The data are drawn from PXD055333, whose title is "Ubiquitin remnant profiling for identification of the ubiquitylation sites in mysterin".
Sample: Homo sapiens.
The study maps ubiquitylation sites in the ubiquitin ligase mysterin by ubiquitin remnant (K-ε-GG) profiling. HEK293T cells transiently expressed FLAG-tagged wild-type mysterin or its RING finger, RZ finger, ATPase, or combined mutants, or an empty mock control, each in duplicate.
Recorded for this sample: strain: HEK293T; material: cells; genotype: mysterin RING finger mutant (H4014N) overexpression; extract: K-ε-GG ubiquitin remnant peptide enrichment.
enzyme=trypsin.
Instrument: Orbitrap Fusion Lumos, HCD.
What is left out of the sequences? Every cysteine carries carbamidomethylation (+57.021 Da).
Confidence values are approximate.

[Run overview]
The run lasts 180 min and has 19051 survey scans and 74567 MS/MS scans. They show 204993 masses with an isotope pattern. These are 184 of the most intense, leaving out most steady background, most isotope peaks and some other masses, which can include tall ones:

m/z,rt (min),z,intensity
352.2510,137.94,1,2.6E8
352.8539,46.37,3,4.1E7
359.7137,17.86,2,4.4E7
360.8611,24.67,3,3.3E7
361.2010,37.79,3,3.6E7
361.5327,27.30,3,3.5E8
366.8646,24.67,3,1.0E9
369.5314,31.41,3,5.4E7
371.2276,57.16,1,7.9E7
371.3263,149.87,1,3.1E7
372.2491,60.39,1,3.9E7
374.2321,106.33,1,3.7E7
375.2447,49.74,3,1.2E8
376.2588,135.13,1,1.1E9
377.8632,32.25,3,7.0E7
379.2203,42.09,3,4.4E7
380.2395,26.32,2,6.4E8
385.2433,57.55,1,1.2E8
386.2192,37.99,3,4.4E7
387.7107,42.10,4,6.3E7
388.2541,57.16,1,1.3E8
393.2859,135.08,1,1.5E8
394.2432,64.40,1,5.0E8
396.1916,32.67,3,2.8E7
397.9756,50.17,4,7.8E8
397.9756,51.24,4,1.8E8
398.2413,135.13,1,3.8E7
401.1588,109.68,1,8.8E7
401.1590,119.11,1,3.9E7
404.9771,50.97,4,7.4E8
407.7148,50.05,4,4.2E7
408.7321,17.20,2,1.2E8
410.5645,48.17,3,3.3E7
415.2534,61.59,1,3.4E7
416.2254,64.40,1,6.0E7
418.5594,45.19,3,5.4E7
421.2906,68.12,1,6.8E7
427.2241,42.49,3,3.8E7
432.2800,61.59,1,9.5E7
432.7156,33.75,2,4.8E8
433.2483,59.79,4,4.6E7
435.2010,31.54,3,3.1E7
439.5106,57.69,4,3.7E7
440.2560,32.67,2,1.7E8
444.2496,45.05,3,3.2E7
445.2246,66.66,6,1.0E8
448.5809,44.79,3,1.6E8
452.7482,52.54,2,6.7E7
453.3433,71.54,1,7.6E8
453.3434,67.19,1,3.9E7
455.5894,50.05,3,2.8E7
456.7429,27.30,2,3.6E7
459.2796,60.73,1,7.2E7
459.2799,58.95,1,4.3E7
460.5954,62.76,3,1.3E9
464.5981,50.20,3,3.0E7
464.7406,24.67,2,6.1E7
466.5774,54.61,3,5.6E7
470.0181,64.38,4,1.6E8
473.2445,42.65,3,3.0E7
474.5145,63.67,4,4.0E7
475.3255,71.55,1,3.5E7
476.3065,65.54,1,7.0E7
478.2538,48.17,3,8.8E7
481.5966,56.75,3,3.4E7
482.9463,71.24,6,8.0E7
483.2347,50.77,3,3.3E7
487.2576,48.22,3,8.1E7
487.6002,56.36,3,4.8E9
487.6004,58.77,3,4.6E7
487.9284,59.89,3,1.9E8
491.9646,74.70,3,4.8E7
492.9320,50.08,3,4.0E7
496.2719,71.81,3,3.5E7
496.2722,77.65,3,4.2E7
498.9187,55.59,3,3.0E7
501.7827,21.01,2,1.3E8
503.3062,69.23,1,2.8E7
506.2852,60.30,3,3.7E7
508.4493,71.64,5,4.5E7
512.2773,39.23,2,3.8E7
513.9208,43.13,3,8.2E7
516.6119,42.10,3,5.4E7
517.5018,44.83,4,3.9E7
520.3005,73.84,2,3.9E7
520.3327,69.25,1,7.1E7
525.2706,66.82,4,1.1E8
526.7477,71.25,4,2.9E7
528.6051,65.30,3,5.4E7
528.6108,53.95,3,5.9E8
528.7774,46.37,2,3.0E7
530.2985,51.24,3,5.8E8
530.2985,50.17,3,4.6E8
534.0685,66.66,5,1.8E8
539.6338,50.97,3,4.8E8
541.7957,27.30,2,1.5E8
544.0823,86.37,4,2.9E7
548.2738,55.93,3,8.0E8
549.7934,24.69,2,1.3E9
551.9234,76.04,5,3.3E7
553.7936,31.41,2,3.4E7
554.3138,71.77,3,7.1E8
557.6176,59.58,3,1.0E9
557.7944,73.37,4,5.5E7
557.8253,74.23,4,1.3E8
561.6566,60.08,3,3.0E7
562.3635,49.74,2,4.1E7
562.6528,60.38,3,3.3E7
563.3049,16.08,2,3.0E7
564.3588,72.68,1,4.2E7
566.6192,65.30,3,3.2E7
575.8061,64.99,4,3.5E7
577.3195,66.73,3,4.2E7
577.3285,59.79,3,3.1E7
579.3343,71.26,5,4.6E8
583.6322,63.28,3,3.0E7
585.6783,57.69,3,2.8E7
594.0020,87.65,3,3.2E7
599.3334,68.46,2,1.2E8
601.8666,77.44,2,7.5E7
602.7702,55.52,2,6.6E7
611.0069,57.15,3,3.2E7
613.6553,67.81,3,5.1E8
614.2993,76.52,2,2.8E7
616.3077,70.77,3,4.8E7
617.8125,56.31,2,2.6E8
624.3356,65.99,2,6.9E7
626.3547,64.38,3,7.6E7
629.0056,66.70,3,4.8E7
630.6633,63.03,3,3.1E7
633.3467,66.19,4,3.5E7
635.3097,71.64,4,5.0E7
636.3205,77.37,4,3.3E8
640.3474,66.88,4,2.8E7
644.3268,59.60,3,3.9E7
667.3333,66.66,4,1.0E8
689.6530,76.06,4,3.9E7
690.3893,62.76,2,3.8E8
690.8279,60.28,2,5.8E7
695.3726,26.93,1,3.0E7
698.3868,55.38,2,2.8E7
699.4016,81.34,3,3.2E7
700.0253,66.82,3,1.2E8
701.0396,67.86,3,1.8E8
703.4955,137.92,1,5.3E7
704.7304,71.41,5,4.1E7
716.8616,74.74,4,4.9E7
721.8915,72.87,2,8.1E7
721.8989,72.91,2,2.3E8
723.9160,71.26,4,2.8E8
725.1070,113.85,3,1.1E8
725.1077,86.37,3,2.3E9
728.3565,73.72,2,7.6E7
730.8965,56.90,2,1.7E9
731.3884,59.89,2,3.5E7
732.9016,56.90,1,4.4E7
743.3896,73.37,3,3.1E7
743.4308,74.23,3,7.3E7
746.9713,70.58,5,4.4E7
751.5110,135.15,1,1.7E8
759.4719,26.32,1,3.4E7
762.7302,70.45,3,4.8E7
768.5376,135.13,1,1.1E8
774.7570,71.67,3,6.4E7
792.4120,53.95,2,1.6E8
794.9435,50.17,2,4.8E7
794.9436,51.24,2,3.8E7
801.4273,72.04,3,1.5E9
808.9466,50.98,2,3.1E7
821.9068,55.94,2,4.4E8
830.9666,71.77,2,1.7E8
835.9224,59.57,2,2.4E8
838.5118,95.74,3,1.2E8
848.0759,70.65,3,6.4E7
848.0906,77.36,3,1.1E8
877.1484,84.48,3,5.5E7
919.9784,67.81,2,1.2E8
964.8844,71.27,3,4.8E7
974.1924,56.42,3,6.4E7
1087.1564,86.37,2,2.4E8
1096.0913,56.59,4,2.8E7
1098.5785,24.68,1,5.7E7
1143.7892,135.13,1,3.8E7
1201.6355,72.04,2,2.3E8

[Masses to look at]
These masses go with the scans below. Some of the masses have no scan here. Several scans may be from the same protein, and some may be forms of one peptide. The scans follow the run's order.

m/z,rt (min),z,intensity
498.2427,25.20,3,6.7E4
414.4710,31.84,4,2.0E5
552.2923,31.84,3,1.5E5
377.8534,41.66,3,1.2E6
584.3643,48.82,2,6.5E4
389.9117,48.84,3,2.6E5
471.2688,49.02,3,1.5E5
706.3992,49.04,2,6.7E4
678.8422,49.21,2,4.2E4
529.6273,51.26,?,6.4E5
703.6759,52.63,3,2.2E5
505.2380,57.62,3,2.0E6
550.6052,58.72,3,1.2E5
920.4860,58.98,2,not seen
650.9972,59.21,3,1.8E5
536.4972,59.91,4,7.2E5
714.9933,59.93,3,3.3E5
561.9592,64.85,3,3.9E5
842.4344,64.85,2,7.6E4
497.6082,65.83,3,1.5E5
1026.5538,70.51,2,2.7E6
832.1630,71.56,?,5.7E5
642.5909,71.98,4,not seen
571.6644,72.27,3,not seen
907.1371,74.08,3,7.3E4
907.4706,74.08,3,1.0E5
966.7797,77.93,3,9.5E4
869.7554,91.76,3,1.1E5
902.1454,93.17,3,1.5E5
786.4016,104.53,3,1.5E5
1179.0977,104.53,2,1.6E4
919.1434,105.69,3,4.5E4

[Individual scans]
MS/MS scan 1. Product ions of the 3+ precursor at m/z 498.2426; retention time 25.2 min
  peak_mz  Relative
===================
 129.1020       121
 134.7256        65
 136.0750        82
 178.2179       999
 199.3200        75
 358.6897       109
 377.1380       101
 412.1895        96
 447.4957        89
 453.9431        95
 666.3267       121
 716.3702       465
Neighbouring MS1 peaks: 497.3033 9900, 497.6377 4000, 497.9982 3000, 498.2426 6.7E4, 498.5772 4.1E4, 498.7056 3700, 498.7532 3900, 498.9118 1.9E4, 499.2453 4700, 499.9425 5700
Proposed peptide: KADGYNQPDSK[GG]R (confidence 0.60)
Source protein: Heterogeneous nuclear ribonucleoprotein R (HNRNPR, O43390) (or a close relative), if the peptide is right
Peaks accounted for:
716.3702  y5
358.6897  y5(2+)
136.0750  Imm-Y

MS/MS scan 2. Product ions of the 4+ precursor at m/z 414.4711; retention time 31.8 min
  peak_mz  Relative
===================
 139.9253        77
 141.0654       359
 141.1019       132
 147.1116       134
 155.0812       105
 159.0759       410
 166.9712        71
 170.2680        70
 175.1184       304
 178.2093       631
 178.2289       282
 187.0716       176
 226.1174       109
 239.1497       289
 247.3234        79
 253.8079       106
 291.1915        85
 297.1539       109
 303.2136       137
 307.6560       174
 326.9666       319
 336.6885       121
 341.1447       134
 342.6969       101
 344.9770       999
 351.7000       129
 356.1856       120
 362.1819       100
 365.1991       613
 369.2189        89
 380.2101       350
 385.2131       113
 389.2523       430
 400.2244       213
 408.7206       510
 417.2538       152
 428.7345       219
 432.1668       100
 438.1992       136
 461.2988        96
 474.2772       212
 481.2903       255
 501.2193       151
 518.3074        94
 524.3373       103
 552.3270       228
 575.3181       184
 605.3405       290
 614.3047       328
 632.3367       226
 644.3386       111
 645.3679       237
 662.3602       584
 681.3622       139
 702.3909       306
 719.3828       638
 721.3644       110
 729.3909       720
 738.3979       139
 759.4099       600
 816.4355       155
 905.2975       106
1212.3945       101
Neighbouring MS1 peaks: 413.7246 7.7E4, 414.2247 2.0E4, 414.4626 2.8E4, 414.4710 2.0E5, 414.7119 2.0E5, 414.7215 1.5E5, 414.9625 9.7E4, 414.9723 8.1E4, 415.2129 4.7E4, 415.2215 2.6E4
Proposed peptide: VRPQAEGTPGSTGK[GG]R (confidence 0.99)
Source protein: Activity-dependent neuroprotector homeobox protein 2 (ADNP2, Q6IQ32)
Peaks accounted for:
175.1184  y1 +R
417.2538  y2 +K[GG]
474.2772  y3 +G
575.3181  y4 +T
662.3602  y5 +S
719.3828  y6 +G
816.4355  y7 +P
408.7206  y7(2+)
481.2903  b4
552.3270  b5 +A
681.3622  b6 +E
738.3979  b7 +G
400.2244  y2-NH3
644.3386  y5-H2O
239.1497  b2-NH3
721.3644  b7-NH3
297.1539  internal PQA

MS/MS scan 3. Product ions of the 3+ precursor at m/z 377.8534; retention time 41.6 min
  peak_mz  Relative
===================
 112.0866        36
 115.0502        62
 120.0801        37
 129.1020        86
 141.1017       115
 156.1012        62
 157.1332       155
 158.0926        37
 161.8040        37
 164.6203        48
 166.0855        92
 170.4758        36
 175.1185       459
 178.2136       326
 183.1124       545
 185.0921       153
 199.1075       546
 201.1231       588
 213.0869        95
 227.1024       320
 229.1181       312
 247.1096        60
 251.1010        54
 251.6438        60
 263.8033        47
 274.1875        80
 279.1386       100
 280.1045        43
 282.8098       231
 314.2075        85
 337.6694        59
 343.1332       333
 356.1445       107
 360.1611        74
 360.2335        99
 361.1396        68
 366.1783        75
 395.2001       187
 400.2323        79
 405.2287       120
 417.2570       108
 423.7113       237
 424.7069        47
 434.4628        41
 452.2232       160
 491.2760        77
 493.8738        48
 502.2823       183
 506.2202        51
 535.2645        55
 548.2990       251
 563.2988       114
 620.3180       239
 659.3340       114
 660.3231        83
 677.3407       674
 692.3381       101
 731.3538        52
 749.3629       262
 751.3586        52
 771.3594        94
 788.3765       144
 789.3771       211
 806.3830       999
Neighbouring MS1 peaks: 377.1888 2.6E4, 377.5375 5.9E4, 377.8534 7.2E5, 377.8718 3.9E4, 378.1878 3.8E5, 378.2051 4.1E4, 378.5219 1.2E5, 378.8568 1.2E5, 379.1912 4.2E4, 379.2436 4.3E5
Proposed peptide: LDPEEMK[GG]R (confidence 0.98)
Source protein: Mitochondrial import receptor subunit TOM5 homolog (TOMM5, Q8N4H5)
Peaks accounted for:
175.1185  y1 +R
417.2570  y2 +K[GG]
548.2990  y3 +M
677.3407  y4 +E
806.3830  y5 +E
452.2232  y6(2+) +P
229.1181  b2 +LD
158.0926  y1-NH3
400.2323  y2-NH3
659.3340  y4-H2O
788.3765  y5-H2O
201.1231  a2
356.1445  internal PEE
112.0866  Imm-R-NH3

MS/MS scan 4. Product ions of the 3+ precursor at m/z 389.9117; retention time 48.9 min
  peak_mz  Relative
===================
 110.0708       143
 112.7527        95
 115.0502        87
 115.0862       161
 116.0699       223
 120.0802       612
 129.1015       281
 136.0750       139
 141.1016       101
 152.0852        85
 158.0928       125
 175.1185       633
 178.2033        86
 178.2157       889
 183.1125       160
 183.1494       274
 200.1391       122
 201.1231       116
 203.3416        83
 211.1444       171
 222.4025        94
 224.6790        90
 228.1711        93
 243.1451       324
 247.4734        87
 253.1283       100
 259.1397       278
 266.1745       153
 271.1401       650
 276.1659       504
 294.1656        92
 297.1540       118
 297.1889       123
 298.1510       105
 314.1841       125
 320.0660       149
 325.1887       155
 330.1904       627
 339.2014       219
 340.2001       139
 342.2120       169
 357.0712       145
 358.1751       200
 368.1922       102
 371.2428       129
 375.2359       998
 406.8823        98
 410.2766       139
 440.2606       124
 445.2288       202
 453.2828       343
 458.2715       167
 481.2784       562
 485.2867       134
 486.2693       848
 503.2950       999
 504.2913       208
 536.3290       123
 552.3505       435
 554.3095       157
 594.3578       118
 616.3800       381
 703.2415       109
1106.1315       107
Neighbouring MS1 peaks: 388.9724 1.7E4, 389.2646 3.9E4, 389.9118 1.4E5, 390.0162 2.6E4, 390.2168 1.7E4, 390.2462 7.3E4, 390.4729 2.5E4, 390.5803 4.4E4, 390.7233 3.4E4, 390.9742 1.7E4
Proposed peptide: VK[GG]PLLQVTR (confidence 0.99)
Source protein: Myosin-10 (MYH10, P35580) (or a close relative)
Peaks accounted for:
175.1185  y1 +R
276.1659  y2 +T
375.2359  y3 +V
503.2950  y4 +Q
616.3800  y5 +L
342.2120  b2 +VK[GG]
552.3505  b4 +PL
158.0928  y1-NH3
259.1397  y2-NH3
485.2867  y4-H2O
486.2693  y4-NH3
243.1451  y4-H2O(2+)
325.1887  b2-NH3
453.2828  internal K[GG]PL

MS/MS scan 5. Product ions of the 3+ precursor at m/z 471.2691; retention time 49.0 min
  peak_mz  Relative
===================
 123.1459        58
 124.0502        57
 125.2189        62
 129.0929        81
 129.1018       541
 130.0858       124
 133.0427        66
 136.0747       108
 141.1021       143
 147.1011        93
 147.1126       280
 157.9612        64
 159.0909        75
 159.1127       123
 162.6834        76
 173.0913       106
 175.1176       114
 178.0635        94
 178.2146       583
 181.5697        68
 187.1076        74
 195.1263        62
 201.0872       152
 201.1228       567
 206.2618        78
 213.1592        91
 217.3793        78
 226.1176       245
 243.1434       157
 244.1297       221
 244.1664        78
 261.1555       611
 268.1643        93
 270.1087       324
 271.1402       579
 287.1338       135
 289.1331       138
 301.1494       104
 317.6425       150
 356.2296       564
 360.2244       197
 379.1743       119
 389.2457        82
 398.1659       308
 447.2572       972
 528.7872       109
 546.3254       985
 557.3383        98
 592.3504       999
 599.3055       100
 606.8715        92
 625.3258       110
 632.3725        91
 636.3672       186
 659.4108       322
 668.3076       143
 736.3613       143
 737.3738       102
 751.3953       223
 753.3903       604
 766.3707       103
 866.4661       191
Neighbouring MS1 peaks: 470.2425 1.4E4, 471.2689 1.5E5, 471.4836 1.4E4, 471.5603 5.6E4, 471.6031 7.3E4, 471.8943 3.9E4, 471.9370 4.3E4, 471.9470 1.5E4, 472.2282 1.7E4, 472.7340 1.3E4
Proposed peptide: LK[GG]PGDQLVSVNK (confidence 0.99)
Source protein: Syntaxin-binding protein 4 (STXBP4, Q6ZWJ1)
Peaks accounted for:
147.1126  y1 +K
261.1555  y2 +N
360.2244  y3 +V
447.2572  y4 +S
546.3254  y5 +V
659.4108  y6 +L
528.7872  y10(2+)
356.2296  b2 +LK[GG]
625.3258  b5 +PGD
753.3903  b6 +Q
866.4661  b7 +L
129.1018  y1-H2O
130.0858  y1-NH3
243.1434  y2-H2O
244.1297  y2-NH3
736.3613  b6-NH3
270.1087  internal PGD
301.1494  internal SVN
398.1659  internal PGDQ

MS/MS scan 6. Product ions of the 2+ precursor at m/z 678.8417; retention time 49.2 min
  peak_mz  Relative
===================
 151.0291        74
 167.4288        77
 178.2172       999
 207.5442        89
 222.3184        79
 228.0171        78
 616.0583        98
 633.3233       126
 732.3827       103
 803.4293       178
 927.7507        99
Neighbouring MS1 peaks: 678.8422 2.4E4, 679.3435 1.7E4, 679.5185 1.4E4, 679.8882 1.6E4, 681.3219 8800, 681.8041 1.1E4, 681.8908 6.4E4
Proposed peptide: [Gln->pyro-Glu]-QEAK[GG]AVVEETR (confidence 0.90)
Source protein: Syntaxin-binding protein 4 (STXBP4, Q6ZWJ1)
Peaks accounted for:
633.3233  y5
732.3827  y6 +V
803.4293  y7 +A

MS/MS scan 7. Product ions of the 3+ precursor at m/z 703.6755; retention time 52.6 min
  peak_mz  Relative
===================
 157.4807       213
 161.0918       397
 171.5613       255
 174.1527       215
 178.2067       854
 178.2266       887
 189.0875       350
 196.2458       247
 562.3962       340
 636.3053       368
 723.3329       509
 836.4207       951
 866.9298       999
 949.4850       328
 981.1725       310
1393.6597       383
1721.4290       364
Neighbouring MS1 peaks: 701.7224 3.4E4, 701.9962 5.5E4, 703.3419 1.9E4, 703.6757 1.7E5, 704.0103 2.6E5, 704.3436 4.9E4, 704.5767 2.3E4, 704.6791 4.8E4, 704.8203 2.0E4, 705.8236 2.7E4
Proposed peptide: TSSTPK[GG]TNNDILSSCEIK (confidence 0.90)
Source protein: Syntaxin-binding protein 4 (STXBP4, Q6ZWJ1)
Peaks accounted for:
636.3053  y5
723.3329  y6 +S
836.4207  y7 +L
949.4850  y8 +I
1393.6597  y12
866.9298  y14(2+) +PK[GG]
189.0875  b2 +TS
161.0918  a2

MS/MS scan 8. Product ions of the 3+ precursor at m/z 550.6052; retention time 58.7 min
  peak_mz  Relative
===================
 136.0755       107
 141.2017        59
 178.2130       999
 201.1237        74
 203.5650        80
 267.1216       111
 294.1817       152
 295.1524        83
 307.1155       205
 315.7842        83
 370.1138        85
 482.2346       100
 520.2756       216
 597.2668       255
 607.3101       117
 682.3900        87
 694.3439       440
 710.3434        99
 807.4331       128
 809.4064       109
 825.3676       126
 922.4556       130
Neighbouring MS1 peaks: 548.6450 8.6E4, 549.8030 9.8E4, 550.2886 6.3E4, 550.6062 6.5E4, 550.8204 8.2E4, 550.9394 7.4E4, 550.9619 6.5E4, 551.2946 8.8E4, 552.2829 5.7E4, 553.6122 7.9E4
Proposed peptide: EGAK[GG]DIDISSPEFK (confidence 0.90)
Source protein: Neuroblast differentiation-associated protein AHNAK (AHNAK, Q09666)
Peaks accounted for:
294.1817  y2 +FK
520.2756  y4 +PE
607.3101  y5 +S
694.3439  y6 +S
807.4331  y7 +I
922.4556  y8 +D
295.1524  y5-H2O(2+)
482.2346  b4-H2O
597.2668  b5-H2O
710.3434  b6-H2O
201.1237  internal IS

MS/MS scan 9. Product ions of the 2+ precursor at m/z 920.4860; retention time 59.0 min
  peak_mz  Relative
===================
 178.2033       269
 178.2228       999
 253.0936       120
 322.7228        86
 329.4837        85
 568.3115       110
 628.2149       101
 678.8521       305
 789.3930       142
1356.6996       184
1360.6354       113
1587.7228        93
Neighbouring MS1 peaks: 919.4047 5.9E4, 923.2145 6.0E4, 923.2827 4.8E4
Proposed peptide: IEGLAPK[GG]LDPEEMKR (confidence 0.60)
Source protein: Mitochondrial import receptor subunit TOM5 homolog (TOMM5, Q8N4H5), if the peptide is right
Peaks accounted for:
789.3930  y6
1356.6996  y10
678.8521  y10(2+)
568.3115  internal PK[GG]LD

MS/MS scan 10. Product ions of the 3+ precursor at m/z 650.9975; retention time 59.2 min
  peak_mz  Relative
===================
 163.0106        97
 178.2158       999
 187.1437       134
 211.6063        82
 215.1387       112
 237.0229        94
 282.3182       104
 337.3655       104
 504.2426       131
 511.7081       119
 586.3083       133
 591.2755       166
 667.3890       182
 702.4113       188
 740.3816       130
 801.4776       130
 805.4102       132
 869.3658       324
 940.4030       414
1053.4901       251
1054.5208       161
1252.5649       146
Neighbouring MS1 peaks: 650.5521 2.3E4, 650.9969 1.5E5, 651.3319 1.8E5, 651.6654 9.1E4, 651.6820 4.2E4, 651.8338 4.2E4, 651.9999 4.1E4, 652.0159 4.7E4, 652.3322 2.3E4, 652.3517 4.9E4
Proposed peptide: ITELK[GG]AQLADYSDQNK (confidence 0.90)
Source protein: Syntaxin-binding protein 4 (STXBP4, Q6ZWJ1)
Peaks accounted for:
504.2426  y4
591.2755  y5 +S
869.3658  y7 +DY
940.4030  y8 +A
1053.4901  y9 +L
215.1387  b2 +IT
187.1437  a2

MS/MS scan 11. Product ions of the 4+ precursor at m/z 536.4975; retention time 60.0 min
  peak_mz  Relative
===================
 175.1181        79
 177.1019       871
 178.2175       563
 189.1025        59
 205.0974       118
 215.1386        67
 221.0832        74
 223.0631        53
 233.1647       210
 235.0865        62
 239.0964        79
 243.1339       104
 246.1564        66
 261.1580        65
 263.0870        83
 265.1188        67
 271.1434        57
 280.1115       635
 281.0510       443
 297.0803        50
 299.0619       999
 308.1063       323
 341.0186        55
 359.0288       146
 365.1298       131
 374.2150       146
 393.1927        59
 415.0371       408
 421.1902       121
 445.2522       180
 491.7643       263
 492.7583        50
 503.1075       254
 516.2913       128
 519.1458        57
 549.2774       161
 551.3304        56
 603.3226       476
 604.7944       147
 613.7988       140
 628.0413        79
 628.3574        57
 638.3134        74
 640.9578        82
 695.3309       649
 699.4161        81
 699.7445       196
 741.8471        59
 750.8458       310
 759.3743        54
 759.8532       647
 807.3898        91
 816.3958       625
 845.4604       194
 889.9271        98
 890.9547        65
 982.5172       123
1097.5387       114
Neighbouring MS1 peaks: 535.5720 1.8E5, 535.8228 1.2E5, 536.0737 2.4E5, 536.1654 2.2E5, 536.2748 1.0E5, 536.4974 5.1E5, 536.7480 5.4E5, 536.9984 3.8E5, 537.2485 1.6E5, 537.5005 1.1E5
Proposed peptide: GFCFLEYEDHK[GG]SAAQAR (confidence 0.99)
Source protein: Heterogeneous nuclear ribonucleoprotein R (HNRNPR, O43390)
Peaks accounted for:
175.1181  y1 +R
246.1564  y2 +A
374.2150  y3 +Q
445.2522  y4 +A
516.2913  y5 +A
603.3226  y6 +S
845.4604  y7 +K[GG]
982.5172  y8 +H
491.7643  y8(2+)
1097.5387  y9 +D
549.2774  y9(2+)
613.7988  y10(2+) +E
695.3309  y11(2+) +Y
759.8532  y12(2+) +E
816.3958  y13(2+) +L
889.9271  y14(2+) +F
205.0974  b2 +GF
365.1298  b3 +C
604.7944  y10-H2O(2+)
750.8458  y12-H2O(2+)
807.3898  y13-H2O(2+)
177.1019  a2
215.1386  internal LE-CO
233.1647  internal FL-CO
243.1339  internal LE
261.1580  internal FL
280.1115  internal FC-CO
308.1063  internal FC
421.1902  internal CFL

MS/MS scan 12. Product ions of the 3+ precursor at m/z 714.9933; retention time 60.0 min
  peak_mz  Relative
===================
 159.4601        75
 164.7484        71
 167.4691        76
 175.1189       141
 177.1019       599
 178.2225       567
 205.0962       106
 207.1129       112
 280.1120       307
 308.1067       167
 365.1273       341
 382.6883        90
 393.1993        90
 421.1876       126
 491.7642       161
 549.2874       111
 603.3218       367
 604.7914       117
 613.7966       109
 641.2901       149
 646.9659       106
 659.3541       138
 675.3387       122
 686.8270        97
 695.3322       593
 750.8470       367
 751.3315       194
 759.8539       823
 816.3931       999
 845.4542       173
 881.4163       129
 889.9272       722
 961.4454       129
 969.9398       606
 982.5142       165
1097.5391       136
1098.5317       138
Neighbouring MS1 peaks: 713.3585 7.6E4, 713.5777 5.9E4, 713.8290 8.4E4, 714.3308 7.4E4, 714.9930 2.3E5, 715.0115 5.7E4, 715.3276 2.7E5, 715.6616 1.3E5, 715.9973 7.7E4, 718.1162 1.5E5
Same neutral mass as scan 11, in a different charge state and at about the same time. Recurring here: scan 11's y8, y8(2+), y9, y10(2+), y11(2+), y12(2+), y13(2+) and y14(2+).
Proposed peptide: GFCFLEYEDHK[GG]SAAQAR (confidence 0.99)
Source protein: Heterogeneous nuclear ribonucleoprotein R (HNRNPR, O43390)
Peaks accounted for:
175.1189  y1 +R
603.3218  y6
845.4542  y7 +K[GG]
982.5142  y8 +H
491.7642  y8(2+)
1097.5391  y9 +D
613.7966  y10(2+) +E
695.3322  y11(2+) +Y
759.8539  y12(2+) +E
816.3931  y13(2+) +L
889.9272  y14(2+) +F
969.9398  y15(2+) +C
646.9659  y15(3+)
205.0962  b2 +GF
365.1273  b3 +C
604.7914  y10-H2O(2+)
686.8270  y11-NH3(2+)
750.8470  y12-H2O(2+)
751.3315  y12-NH3(2+)
881.4163  y14-NH3(2+)
177.1019  a2
280.1120  internal FC-CO
308.1067  internal FC
421.1876  internal CFL

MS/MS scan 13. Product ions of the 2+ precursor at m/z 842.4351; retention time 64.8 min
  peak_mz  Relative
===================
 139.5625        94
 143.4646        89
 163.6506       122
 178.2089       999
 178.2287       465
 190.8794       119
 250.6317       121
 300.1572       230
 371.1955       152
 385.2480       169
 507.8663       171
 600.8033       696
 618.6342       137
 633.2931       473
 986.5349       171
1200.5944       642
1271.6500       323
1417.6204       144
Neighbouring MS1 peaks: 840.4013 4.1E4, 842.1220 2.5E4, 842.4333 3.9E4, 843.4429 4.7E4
Proposed peptide: IEGLAPK[GG]LDPEEMK (confidence 0.90)
Source protein: Mitochondrial import receptor subunit TOM5 homolog (TOMM5, Q8N4H5)
Peaks accounted for:
633.2931  y5
1200.5944  y9
600.8033  y9(2+)
1271.6500  y10 +A
300.1572  b3 +IEG
371.1955  internal EGLA

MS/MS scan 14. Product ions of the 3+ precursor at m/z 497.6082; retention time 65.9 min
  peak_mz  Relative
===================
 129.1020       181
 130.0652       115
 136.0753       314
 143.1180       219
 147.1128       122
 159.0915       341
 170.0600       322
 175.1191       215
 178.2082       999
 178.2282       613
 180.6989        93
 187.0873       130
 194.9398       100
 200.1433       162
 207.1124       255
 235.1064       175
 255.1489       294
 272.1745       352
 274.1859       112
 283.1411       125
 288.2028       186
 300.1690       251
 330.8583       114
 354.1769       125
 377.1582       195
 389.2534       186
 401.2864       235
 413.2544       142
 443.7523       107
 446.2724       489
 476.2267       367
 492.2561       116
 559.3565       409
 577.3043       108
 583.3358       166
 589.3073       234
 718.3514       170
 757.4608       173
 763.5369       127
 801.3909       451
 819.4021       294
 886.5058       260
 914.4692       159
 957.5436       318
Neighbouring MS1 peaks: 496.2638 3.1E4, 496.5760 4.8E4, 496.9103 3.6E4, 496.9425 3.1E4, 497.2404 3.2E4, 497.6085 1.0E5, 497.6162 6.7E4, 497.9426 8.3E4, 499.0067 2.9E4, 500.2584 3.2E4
Proposed peptide: WLAYAENK[GG]LIR (confidence 0.99)
Source protein: BCAS3 microtubule associated cell migration factor (BCAS3, Q9H6U6)
Peaks accounted for:
175.1191  y1 +R
288.2028  y2 +I
401.2864  y3 +L
757.4608  y5 +NK[GG]
886.5058  y6 +E
443.7523  y6(2+)
957.5436  y7 +A
300.1690  b2 +WL
272.1745  a2
136.0753  Imm-Y
159.0915  Imm-W

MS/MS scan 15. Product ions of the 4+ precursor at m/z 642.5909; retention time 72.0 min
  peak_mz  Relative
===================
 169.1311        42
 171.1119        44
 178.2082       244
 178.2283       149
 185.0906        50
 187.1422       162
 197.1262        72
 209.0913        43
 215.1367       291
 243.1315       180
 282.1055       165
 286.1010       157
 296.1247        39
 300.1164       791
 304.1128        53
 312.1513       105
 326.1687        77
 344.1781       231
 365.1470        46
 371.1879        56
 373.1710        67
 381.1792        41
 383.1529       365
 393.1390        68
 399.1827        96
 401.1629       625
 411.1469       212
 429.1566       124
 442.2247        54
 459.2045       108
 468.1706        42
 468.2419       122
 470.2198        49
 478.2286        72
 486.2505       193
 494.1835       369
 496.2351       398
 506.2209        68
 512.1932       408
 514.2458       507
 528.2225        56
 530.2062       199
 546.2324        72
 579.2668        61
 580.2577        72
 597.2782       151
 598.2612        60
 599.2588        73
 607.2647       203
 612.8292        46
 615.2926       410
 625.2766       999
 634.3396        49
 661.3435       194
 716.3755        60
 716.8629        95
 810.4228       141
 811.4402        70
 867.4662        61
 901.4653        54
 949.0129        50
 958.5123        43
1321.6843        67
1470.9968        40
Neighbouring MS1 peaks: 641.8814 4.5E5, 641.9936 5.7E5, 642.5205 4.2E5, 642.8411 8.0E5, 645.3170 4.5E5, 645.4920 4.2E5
Proposed peptide: LEMALNYLGIQPTK[GG]EQHQALR (confidence 0.60)
Source protein: Syntaxin-binding protein 4 (STXBP4, Q6ZWJ1), if the peptide is right
Peaks accounted for:
612.8292  y9(2+)
1321.6843  y10 +P
661.3435  y10(2+)
810.4228  y13(2+) +GIQ
243.1315  b2 +LE
716.3755  y11-H2O(2+)
716.8629  y11-NH3(2+)
215.1367  a2

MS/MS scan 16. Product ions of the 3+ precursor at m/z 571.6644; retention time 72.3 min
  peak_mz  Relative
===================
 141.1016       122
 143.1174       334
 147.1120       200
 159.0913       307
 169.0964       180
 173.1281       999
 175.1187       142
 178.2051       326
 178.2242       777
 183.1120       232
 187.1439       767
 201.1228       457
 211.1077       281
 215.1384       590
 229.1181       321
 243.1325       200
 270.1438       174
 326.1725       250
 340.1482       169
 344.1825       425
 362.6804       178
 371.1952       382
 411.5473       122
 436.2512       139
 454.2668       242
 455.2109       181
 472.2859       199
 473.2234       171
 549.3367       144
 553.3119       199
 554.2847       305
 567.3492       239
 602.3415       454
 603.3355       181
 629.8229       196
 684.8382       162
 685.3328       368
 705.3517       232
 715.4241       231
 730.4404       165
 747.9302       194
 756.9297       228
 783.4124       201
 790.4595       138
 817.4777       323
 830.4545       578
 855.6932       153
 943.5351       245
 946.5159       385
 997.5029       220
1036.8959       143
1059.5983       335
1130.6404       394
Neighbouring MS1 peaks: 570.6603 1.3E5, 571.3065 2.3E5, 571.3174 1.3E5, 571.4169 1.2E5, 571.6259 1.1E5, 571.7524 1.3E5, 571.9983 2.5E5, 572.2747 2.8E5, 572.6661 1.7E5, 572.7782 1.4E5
Proposed peptide: SIPATLALESK[GG]ELVK (confidence 0.75); alternatively SIPATLALESKELVK[GG] (confidence 0.20)
Same sequence; the site is what is uncertain.
Source protein: Syntaxin-binding protein 4 (STXBP4, Q6ZWJ1)
Fragments explained for the first candidate:
147.1120  y1 +K
730.4404  y5
817.4777  y6 +S
946.5159  y7 +E
1059.5983  y8 +L
1130.6404  y9 +A
756.9297  y13(2+)
201.1228  b2 +SI
747.9302  y13-H2O(2+)
183.1120  b2-H2O
173.1281  a2
270.1438  internal PAT
454.2668  internal PATLA
567.3492  internal PATLAL

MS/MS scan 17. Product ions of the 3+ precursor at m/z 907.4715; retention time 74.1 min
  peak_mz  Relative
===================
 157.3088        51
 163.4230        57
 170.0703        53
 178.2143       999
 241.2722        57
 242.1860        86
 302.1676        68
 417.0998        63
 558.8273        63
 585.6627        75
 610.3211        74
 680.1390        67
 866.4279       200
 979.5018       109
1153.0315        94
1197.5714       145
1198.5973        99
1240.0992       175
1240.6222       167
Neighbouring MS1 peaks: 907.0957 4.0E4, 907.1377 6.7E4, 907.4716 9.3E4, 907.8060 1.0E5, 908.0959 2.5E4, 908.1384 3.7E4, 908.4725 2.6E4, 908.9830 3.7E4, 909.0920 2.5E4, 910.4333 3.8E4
Proposed peptide: LKPGDQLVSVNK[GG]ESMIGVSFEEAK as its M+1 isotope (confidence 0.50); alternatively LK[GG]PGDQLVSVNKESMIGVSFEEAK as its M+1 isotope (confidence 0.10)
Same sequence; the site is what is uncertain.
Source protein: Syntaxin-binding protein 4 (STXBP4, Q6ZWJ1), if the peptide is right
Fragments explained for the first candidate:
866.4279  y8
979.5018  y9 +I
1197.5714  y11 +SM
242.1860  b2 +LK
610.3211  internal PGDQLV

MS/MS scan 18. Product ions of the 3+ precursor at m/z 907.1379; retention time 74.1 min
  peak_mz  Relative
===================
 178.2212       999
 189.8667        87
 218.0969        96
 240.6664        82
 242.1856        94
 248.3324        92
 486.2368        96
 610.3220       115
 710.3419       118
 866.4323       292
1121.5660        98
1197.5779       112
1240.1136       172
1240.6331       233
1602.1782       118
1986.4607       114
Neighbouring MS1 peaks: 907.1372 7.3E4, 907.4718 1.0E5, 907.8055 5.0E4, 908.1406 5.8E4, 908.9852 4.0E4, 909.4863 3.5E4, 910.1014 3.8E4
Proposed peptide: LKPGDQLVSVNK[GG]ESMIGVSFEEAK (confidence 0.50); alternatively LK[GG]PGDQLVSVNKESMIGVSFEEAK (confidence 0.10)
Same sequence; the site is what is uncertain.
Source protein: Syntaxin-binding protein 4 (STXBP4, Q6ZWJ1), if the peptide is right
Fragments explained for the first candidate:
710.3419  y6
866.4323  y8 +GV
1197.5779  y11 +SMI
242.1856  b2 +LK
610.3220  internal PGDQLV

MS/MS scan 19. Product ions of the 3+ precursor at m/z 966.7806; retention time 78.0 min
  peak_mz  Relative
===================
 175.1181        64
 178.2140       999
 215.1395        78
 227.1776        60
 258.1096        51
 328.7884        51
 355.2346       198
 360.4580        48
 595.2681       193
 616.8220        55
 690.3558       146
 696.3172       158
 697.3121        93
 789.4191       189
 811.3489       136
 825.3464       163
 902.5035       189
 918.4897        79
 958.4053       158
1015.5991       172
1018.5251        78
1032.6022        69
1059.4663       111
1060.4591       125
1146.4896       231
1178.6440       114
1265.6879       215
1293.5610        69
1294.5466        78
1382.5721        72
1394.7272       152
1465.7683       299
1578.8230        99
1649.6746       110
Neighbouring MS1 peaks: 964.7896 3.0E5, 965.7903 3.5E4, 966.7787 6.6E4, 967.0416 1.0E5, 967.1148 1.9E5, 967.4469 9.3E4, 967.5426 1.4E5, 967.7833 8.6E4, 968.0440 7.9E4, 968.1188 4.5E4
Proposed peptide: ITFQESK[GG]TLSPGDSFSTFDTPYCR (confidence 0.90)
Source protein: Omega-amidase NIT2 (NIT2, Q9NQR4)
Peaks accounted for:
175.1181  y1 +R
595.2681  y4 +PYC
696.3172  y5 +T
811.3489  y6 +D
958.4053  y7 +F
1059.4663  y8 +T
1146.4896  y9 +S
1293.5610  y10 +F
1649.6746  y14
825.3464  y14(2+)
215.1395  b2 +IT
616.8220  b10-NH3(2+)

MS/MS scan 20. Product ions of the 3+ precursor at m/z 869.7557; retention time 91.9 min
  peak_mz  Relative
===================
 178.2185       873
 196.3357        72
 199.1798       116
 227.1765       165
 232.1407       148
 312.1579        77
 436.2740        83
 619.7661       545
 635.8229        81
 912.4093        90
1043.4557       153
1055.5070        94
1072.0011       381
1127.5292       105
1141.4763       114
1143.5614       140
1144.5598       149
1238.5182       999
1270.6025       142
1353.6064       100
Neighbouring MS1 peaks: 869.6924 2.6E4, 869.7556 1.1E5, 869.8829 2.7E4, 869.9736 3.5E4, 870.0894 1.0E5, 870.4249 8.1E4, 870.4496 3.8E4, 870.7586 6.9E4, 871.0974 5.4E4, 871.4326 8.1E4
Proposed peptide: NEGPLVYIQEIIPGGDCYK[GG]DGR (confidence 0.60)
Source protein: Syntaxin-binding protein 4 (STXBP4, Q6ZWJ1), if the peptide is right
Peaks accounted for:
232.1407  y2 +GR
912.4093  y6
1141.4763  y9 +GGD
1238.5182  y10 +P
619.7661  y10(2+)
1143.5614  b10
199.1798  internal II-CO
227.1765  internal II
1144.5598  b10 13C

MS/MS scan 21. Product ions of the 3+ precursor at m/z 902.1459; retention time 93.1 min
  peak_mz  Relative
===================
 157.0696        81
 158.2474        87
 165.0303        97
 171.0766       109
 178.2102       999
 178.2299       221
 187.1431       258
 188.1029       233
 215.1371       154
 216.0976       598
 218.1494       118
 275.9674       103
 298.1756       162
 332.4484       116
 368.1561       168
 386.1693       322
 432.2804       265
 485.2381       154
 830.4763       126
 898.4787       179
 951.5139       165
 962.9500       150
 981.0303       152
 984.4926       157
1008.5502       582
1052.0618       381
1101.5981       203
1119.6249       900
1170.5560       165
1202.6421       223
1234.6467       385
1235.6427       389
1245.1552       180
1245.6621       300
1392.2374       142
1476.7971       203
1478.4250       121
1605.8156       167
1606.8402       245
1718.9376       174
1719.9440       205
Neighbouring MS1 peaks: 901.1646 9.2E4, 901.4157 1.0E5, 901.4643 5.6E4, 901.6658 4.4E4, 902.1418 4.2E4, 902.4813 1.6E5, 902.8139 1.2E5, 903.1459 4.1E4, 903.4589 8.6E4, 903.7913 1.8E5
Proposed peptide: NTSTVVSPSLLEK[GG]DPAFQMITIAK (confidence 0.90)
Source protein: Syntaxin-binding protein 4 (STXBP4, Q6ZWJ1)
Peaks accounted for:
218.1494  y2 +AK
432.2804  y4 +TI
1119.6249  y10
1234.6467  y11 +D
1476.7971  y12 +K[GG]
1605.8156  y13 +E
1718.9376  y14 +L
1008.5502  y17(2+) +PSL
1052.0618  y18(2+) +S
1101.5981  y19(2+) +V
1245.1552  y22(2+) +STV
216.0976  b2 +NT
951.5139  y16-NH3(2+)
386.1693  b4-H2O
485.2381  b5-H2O
1235.6427  b22-NH3(2+)
188.1029  a2
187.1431  internal IT-CO
215.1371  internal IT
298.1756  internal PSL
1245.6621  y22(2+) 13C
1719.9440  y14 13C

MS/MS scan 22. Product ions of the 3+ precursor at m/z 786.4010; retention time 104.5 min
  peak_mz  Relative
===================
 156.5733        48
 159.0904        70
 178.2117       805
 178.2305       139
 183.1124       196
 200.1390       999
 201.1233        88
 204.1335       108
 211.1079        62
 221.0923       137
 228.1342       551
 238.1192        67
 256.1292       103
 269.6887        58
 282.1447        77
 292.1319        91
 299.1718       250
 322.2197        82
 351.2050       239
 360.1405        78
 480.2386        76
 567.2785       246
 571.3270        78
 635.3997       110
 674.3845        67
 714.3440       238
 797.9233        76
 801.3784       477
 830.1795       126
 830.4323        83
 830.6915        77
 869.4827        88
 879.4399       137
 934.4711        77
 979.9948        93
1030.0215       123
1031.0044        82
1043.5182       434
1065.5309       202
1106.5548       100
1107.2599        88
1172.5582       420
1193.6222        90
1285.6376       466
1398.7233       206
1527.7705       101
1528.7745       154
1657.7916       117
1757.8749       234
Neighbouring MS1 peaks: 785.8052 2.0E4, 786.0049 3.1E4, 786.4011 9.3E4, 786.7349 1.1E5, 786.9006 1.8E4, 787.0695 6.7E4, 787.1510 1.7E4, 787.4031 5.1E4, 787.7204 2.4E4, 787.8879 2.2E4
Proposed peptide: NLATTVTEEILEK[GG]SFSEFGK (confidence 0.99)
Source protein: Heterogeneous nuclear ribonucleoprotein R (HNRNPR, O43390)
Peaks accounted for:
204.1335  y2 +GK
351.2050  y3 +F
480.2386  y4 +E
567.2785  y5 +S
714.3440  y6 +F
801.3784  y7 +S
1043.5182  y8 +K[GG]
1172.5582  y9 +E
1285.6376  y10 +L
1398.7233  y11 +I
1527.7705  y12 +E
1757.8749  y14 +TE
879.4399  y14(2+)
1030.0215  y17(2+) +TTV
1065.5309  y18(2+) +A
228.1342  b2 +NL
299.1718  b3 +A
830.4323  b8
211.1079  b2-NH3
282.1447  b3-NH3
200.1390  a2
183.1124  internal TV-H2O
201.1233  internal TV
360.1405  internal TEE
1528.7745  y12 13C

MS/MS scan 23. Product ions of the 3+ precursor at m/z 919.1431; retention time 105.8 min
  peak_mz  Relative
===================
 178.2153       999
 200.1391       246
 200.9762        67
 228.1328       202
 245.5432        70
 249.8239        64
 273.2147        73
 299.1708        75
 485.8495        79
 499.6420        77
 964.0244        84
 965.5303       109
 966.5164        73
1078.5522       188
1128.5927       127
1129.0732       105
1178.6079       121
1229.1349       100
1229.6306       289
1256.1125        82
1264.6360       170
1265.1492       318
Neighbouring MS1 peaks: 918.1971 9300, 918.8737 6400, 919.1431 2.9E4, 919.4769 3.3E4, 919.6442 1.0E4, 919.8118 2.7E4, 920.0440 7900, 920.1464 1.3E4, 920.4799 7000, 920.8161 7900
Proposed peptide: NLATTVTEEILEK[GG]SFSEFGKLER (confidence 0.35); alternatively NLATTVTEEILEKSFSEFGK[GG]LER (confidence 0.25)
Same sequence; the site is what is uncertain.
Source protein: Heterogeneous nuclear ribonucleoprotein R (HNRNPR, O43390), if the peptide is right
Fragments explained for the first candidate:
1078.5522  y17(2+)
1178.6079  y19(2+) +TV
1229.1349  y20(2+) +T
1264.6360  y21(2+) +A
228.1328  b2 +NL
299.1708  b3 +A
1256.1125  y21-NH3(2+)
200.1391  a2

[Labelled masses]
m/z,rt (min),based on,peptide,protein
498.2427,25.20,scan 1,KADGYNQPDSK[GG]R (uncertain),"HNRNPR (or a close relative), if the peptide is right"
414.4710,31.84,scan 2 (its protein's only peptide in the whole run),VRPQAEGTPGSTGK[GG]R,ADNP2 (rests on one peptide)
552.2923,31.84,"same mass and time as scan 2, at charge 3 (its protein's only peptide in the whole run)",VRPQAEGTPGSTGK[GG]R,ADNP2 (rests on one peptide)
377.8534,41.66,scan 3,LDPEEMK[GG]R,TOMM5
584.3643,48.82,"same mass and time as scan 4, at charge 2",VK[GG]PLLQVTR,MYH10 (or a close relative)
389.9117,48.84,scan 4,VK[GG]PLLQVTR,MYH10 (or a close relative)
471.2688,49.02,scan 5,LK[GG]PGDQLVSVNK,STXBP4
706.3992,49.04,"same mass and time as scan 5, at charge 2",LK[GG]PGDQLVSVNK,STXBP4
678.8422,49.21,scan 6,[Gln->pyro-Glu]-QEAK[GG]AVVEETR,STXBP4
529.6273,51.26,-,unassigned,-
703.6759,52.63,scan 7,TSSTPK[GG]TNNDILSSCEIK,STXBP4
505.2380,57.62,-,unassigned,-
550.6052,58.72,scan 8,EGAK[GG]DIDISSPEFK,AHNAK
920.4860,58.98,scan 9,IEGLAPK[GG]LDPEEMKR (uncertain),"TOMM5, if the peptide is right"
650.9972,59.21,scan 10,ITELK[GG]AQLADYSDQNK,STXBP4
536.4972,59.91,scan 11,GFCFLEYEDHK[GG]SAAQAR,HNRNPR
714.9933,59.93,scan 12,GFCFLEYEDHK[GG]SAAQAR,HNRNPR
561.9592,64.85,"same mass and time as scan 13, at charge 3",IEGLAPK[GG]LDPEEMK,TOMM5
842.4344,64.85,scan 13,IEGLAPK[GG]LDPEEMK,TOMM5
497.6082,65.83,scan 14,WLAYAENK[GG]LIR,BCAS3
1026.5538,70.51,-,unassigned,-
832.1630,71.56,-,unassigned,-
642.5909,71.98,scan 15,LEMALNYLGIQPTK[GG]EQHQALR (uncertain),"STXBP4, if the peptide is right"
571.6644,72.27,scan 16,SIPATLALESK[GG]ELVK (site uncertain),STXBP4
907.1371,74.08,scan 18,LKPGDQLVSVNK[GG]ESMIGVSFEEAK (uncertain),"STXBP4, if the peptide is right"
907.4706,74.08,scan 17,LKPGDQLVSVNK[GG]ESMIGVSFEEAK as its M+1 isotope (uncertain),"STXBP4, if the peptide is right"
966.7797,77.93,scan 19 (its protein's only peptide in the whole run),ITFQESK[GG]TLSPGDSFSTFDTPYCR,NIT2 (rests on one peptide)
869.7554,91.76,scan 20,NEGPLVYIQEIIPGGDCYK[GG]DGR (uncertain),"STXBP4, if the peptide is right"
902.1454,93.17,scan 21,NTSTVVSPSLLEK[GG]DPAFQMITIAK,STXBP4
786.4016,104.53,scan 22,NLATTVTEEILEK[GG]SFSEFGK,HNRNPR
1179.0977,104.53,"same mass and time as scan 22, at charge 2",NLATTVTEEILEK[GG]SFSEFGK,HNRNPR
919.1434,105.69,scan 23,NLATTVTEEILEK[GG]SFSEFGKLER (only a guess),"HNRNPR, if the peptide is right"

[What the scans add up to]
- Scans 3 and 13: 2 peptides of Mitochondrial import receptor subunit TOM5 homolog (TOMM5, Q8N4H5). These scans cover residues 4-18 of its 51 residues. Scan 9 may belong here too.
- Scans 5, 6, 7, 10, 16 and 21: 6 peptides of Syntaxin-binding protein 4 (STXBP4, Q6ZWJ1). These scans cover residues 4-27, 64-75, 151-168, 337-347, 381-396 and 473-487 of its 553 residues. Scans 15, 17, 18 and 20 may belong here too.
- Scans 11, 12 and 22: 2 peptides of Heterogeneous nuclear ribonucleoprotein R (HNRNPR, O43390). These scans cover residues 290-306 and 347-366 of its 633 residues. Scans 1 and 23 may belong here too.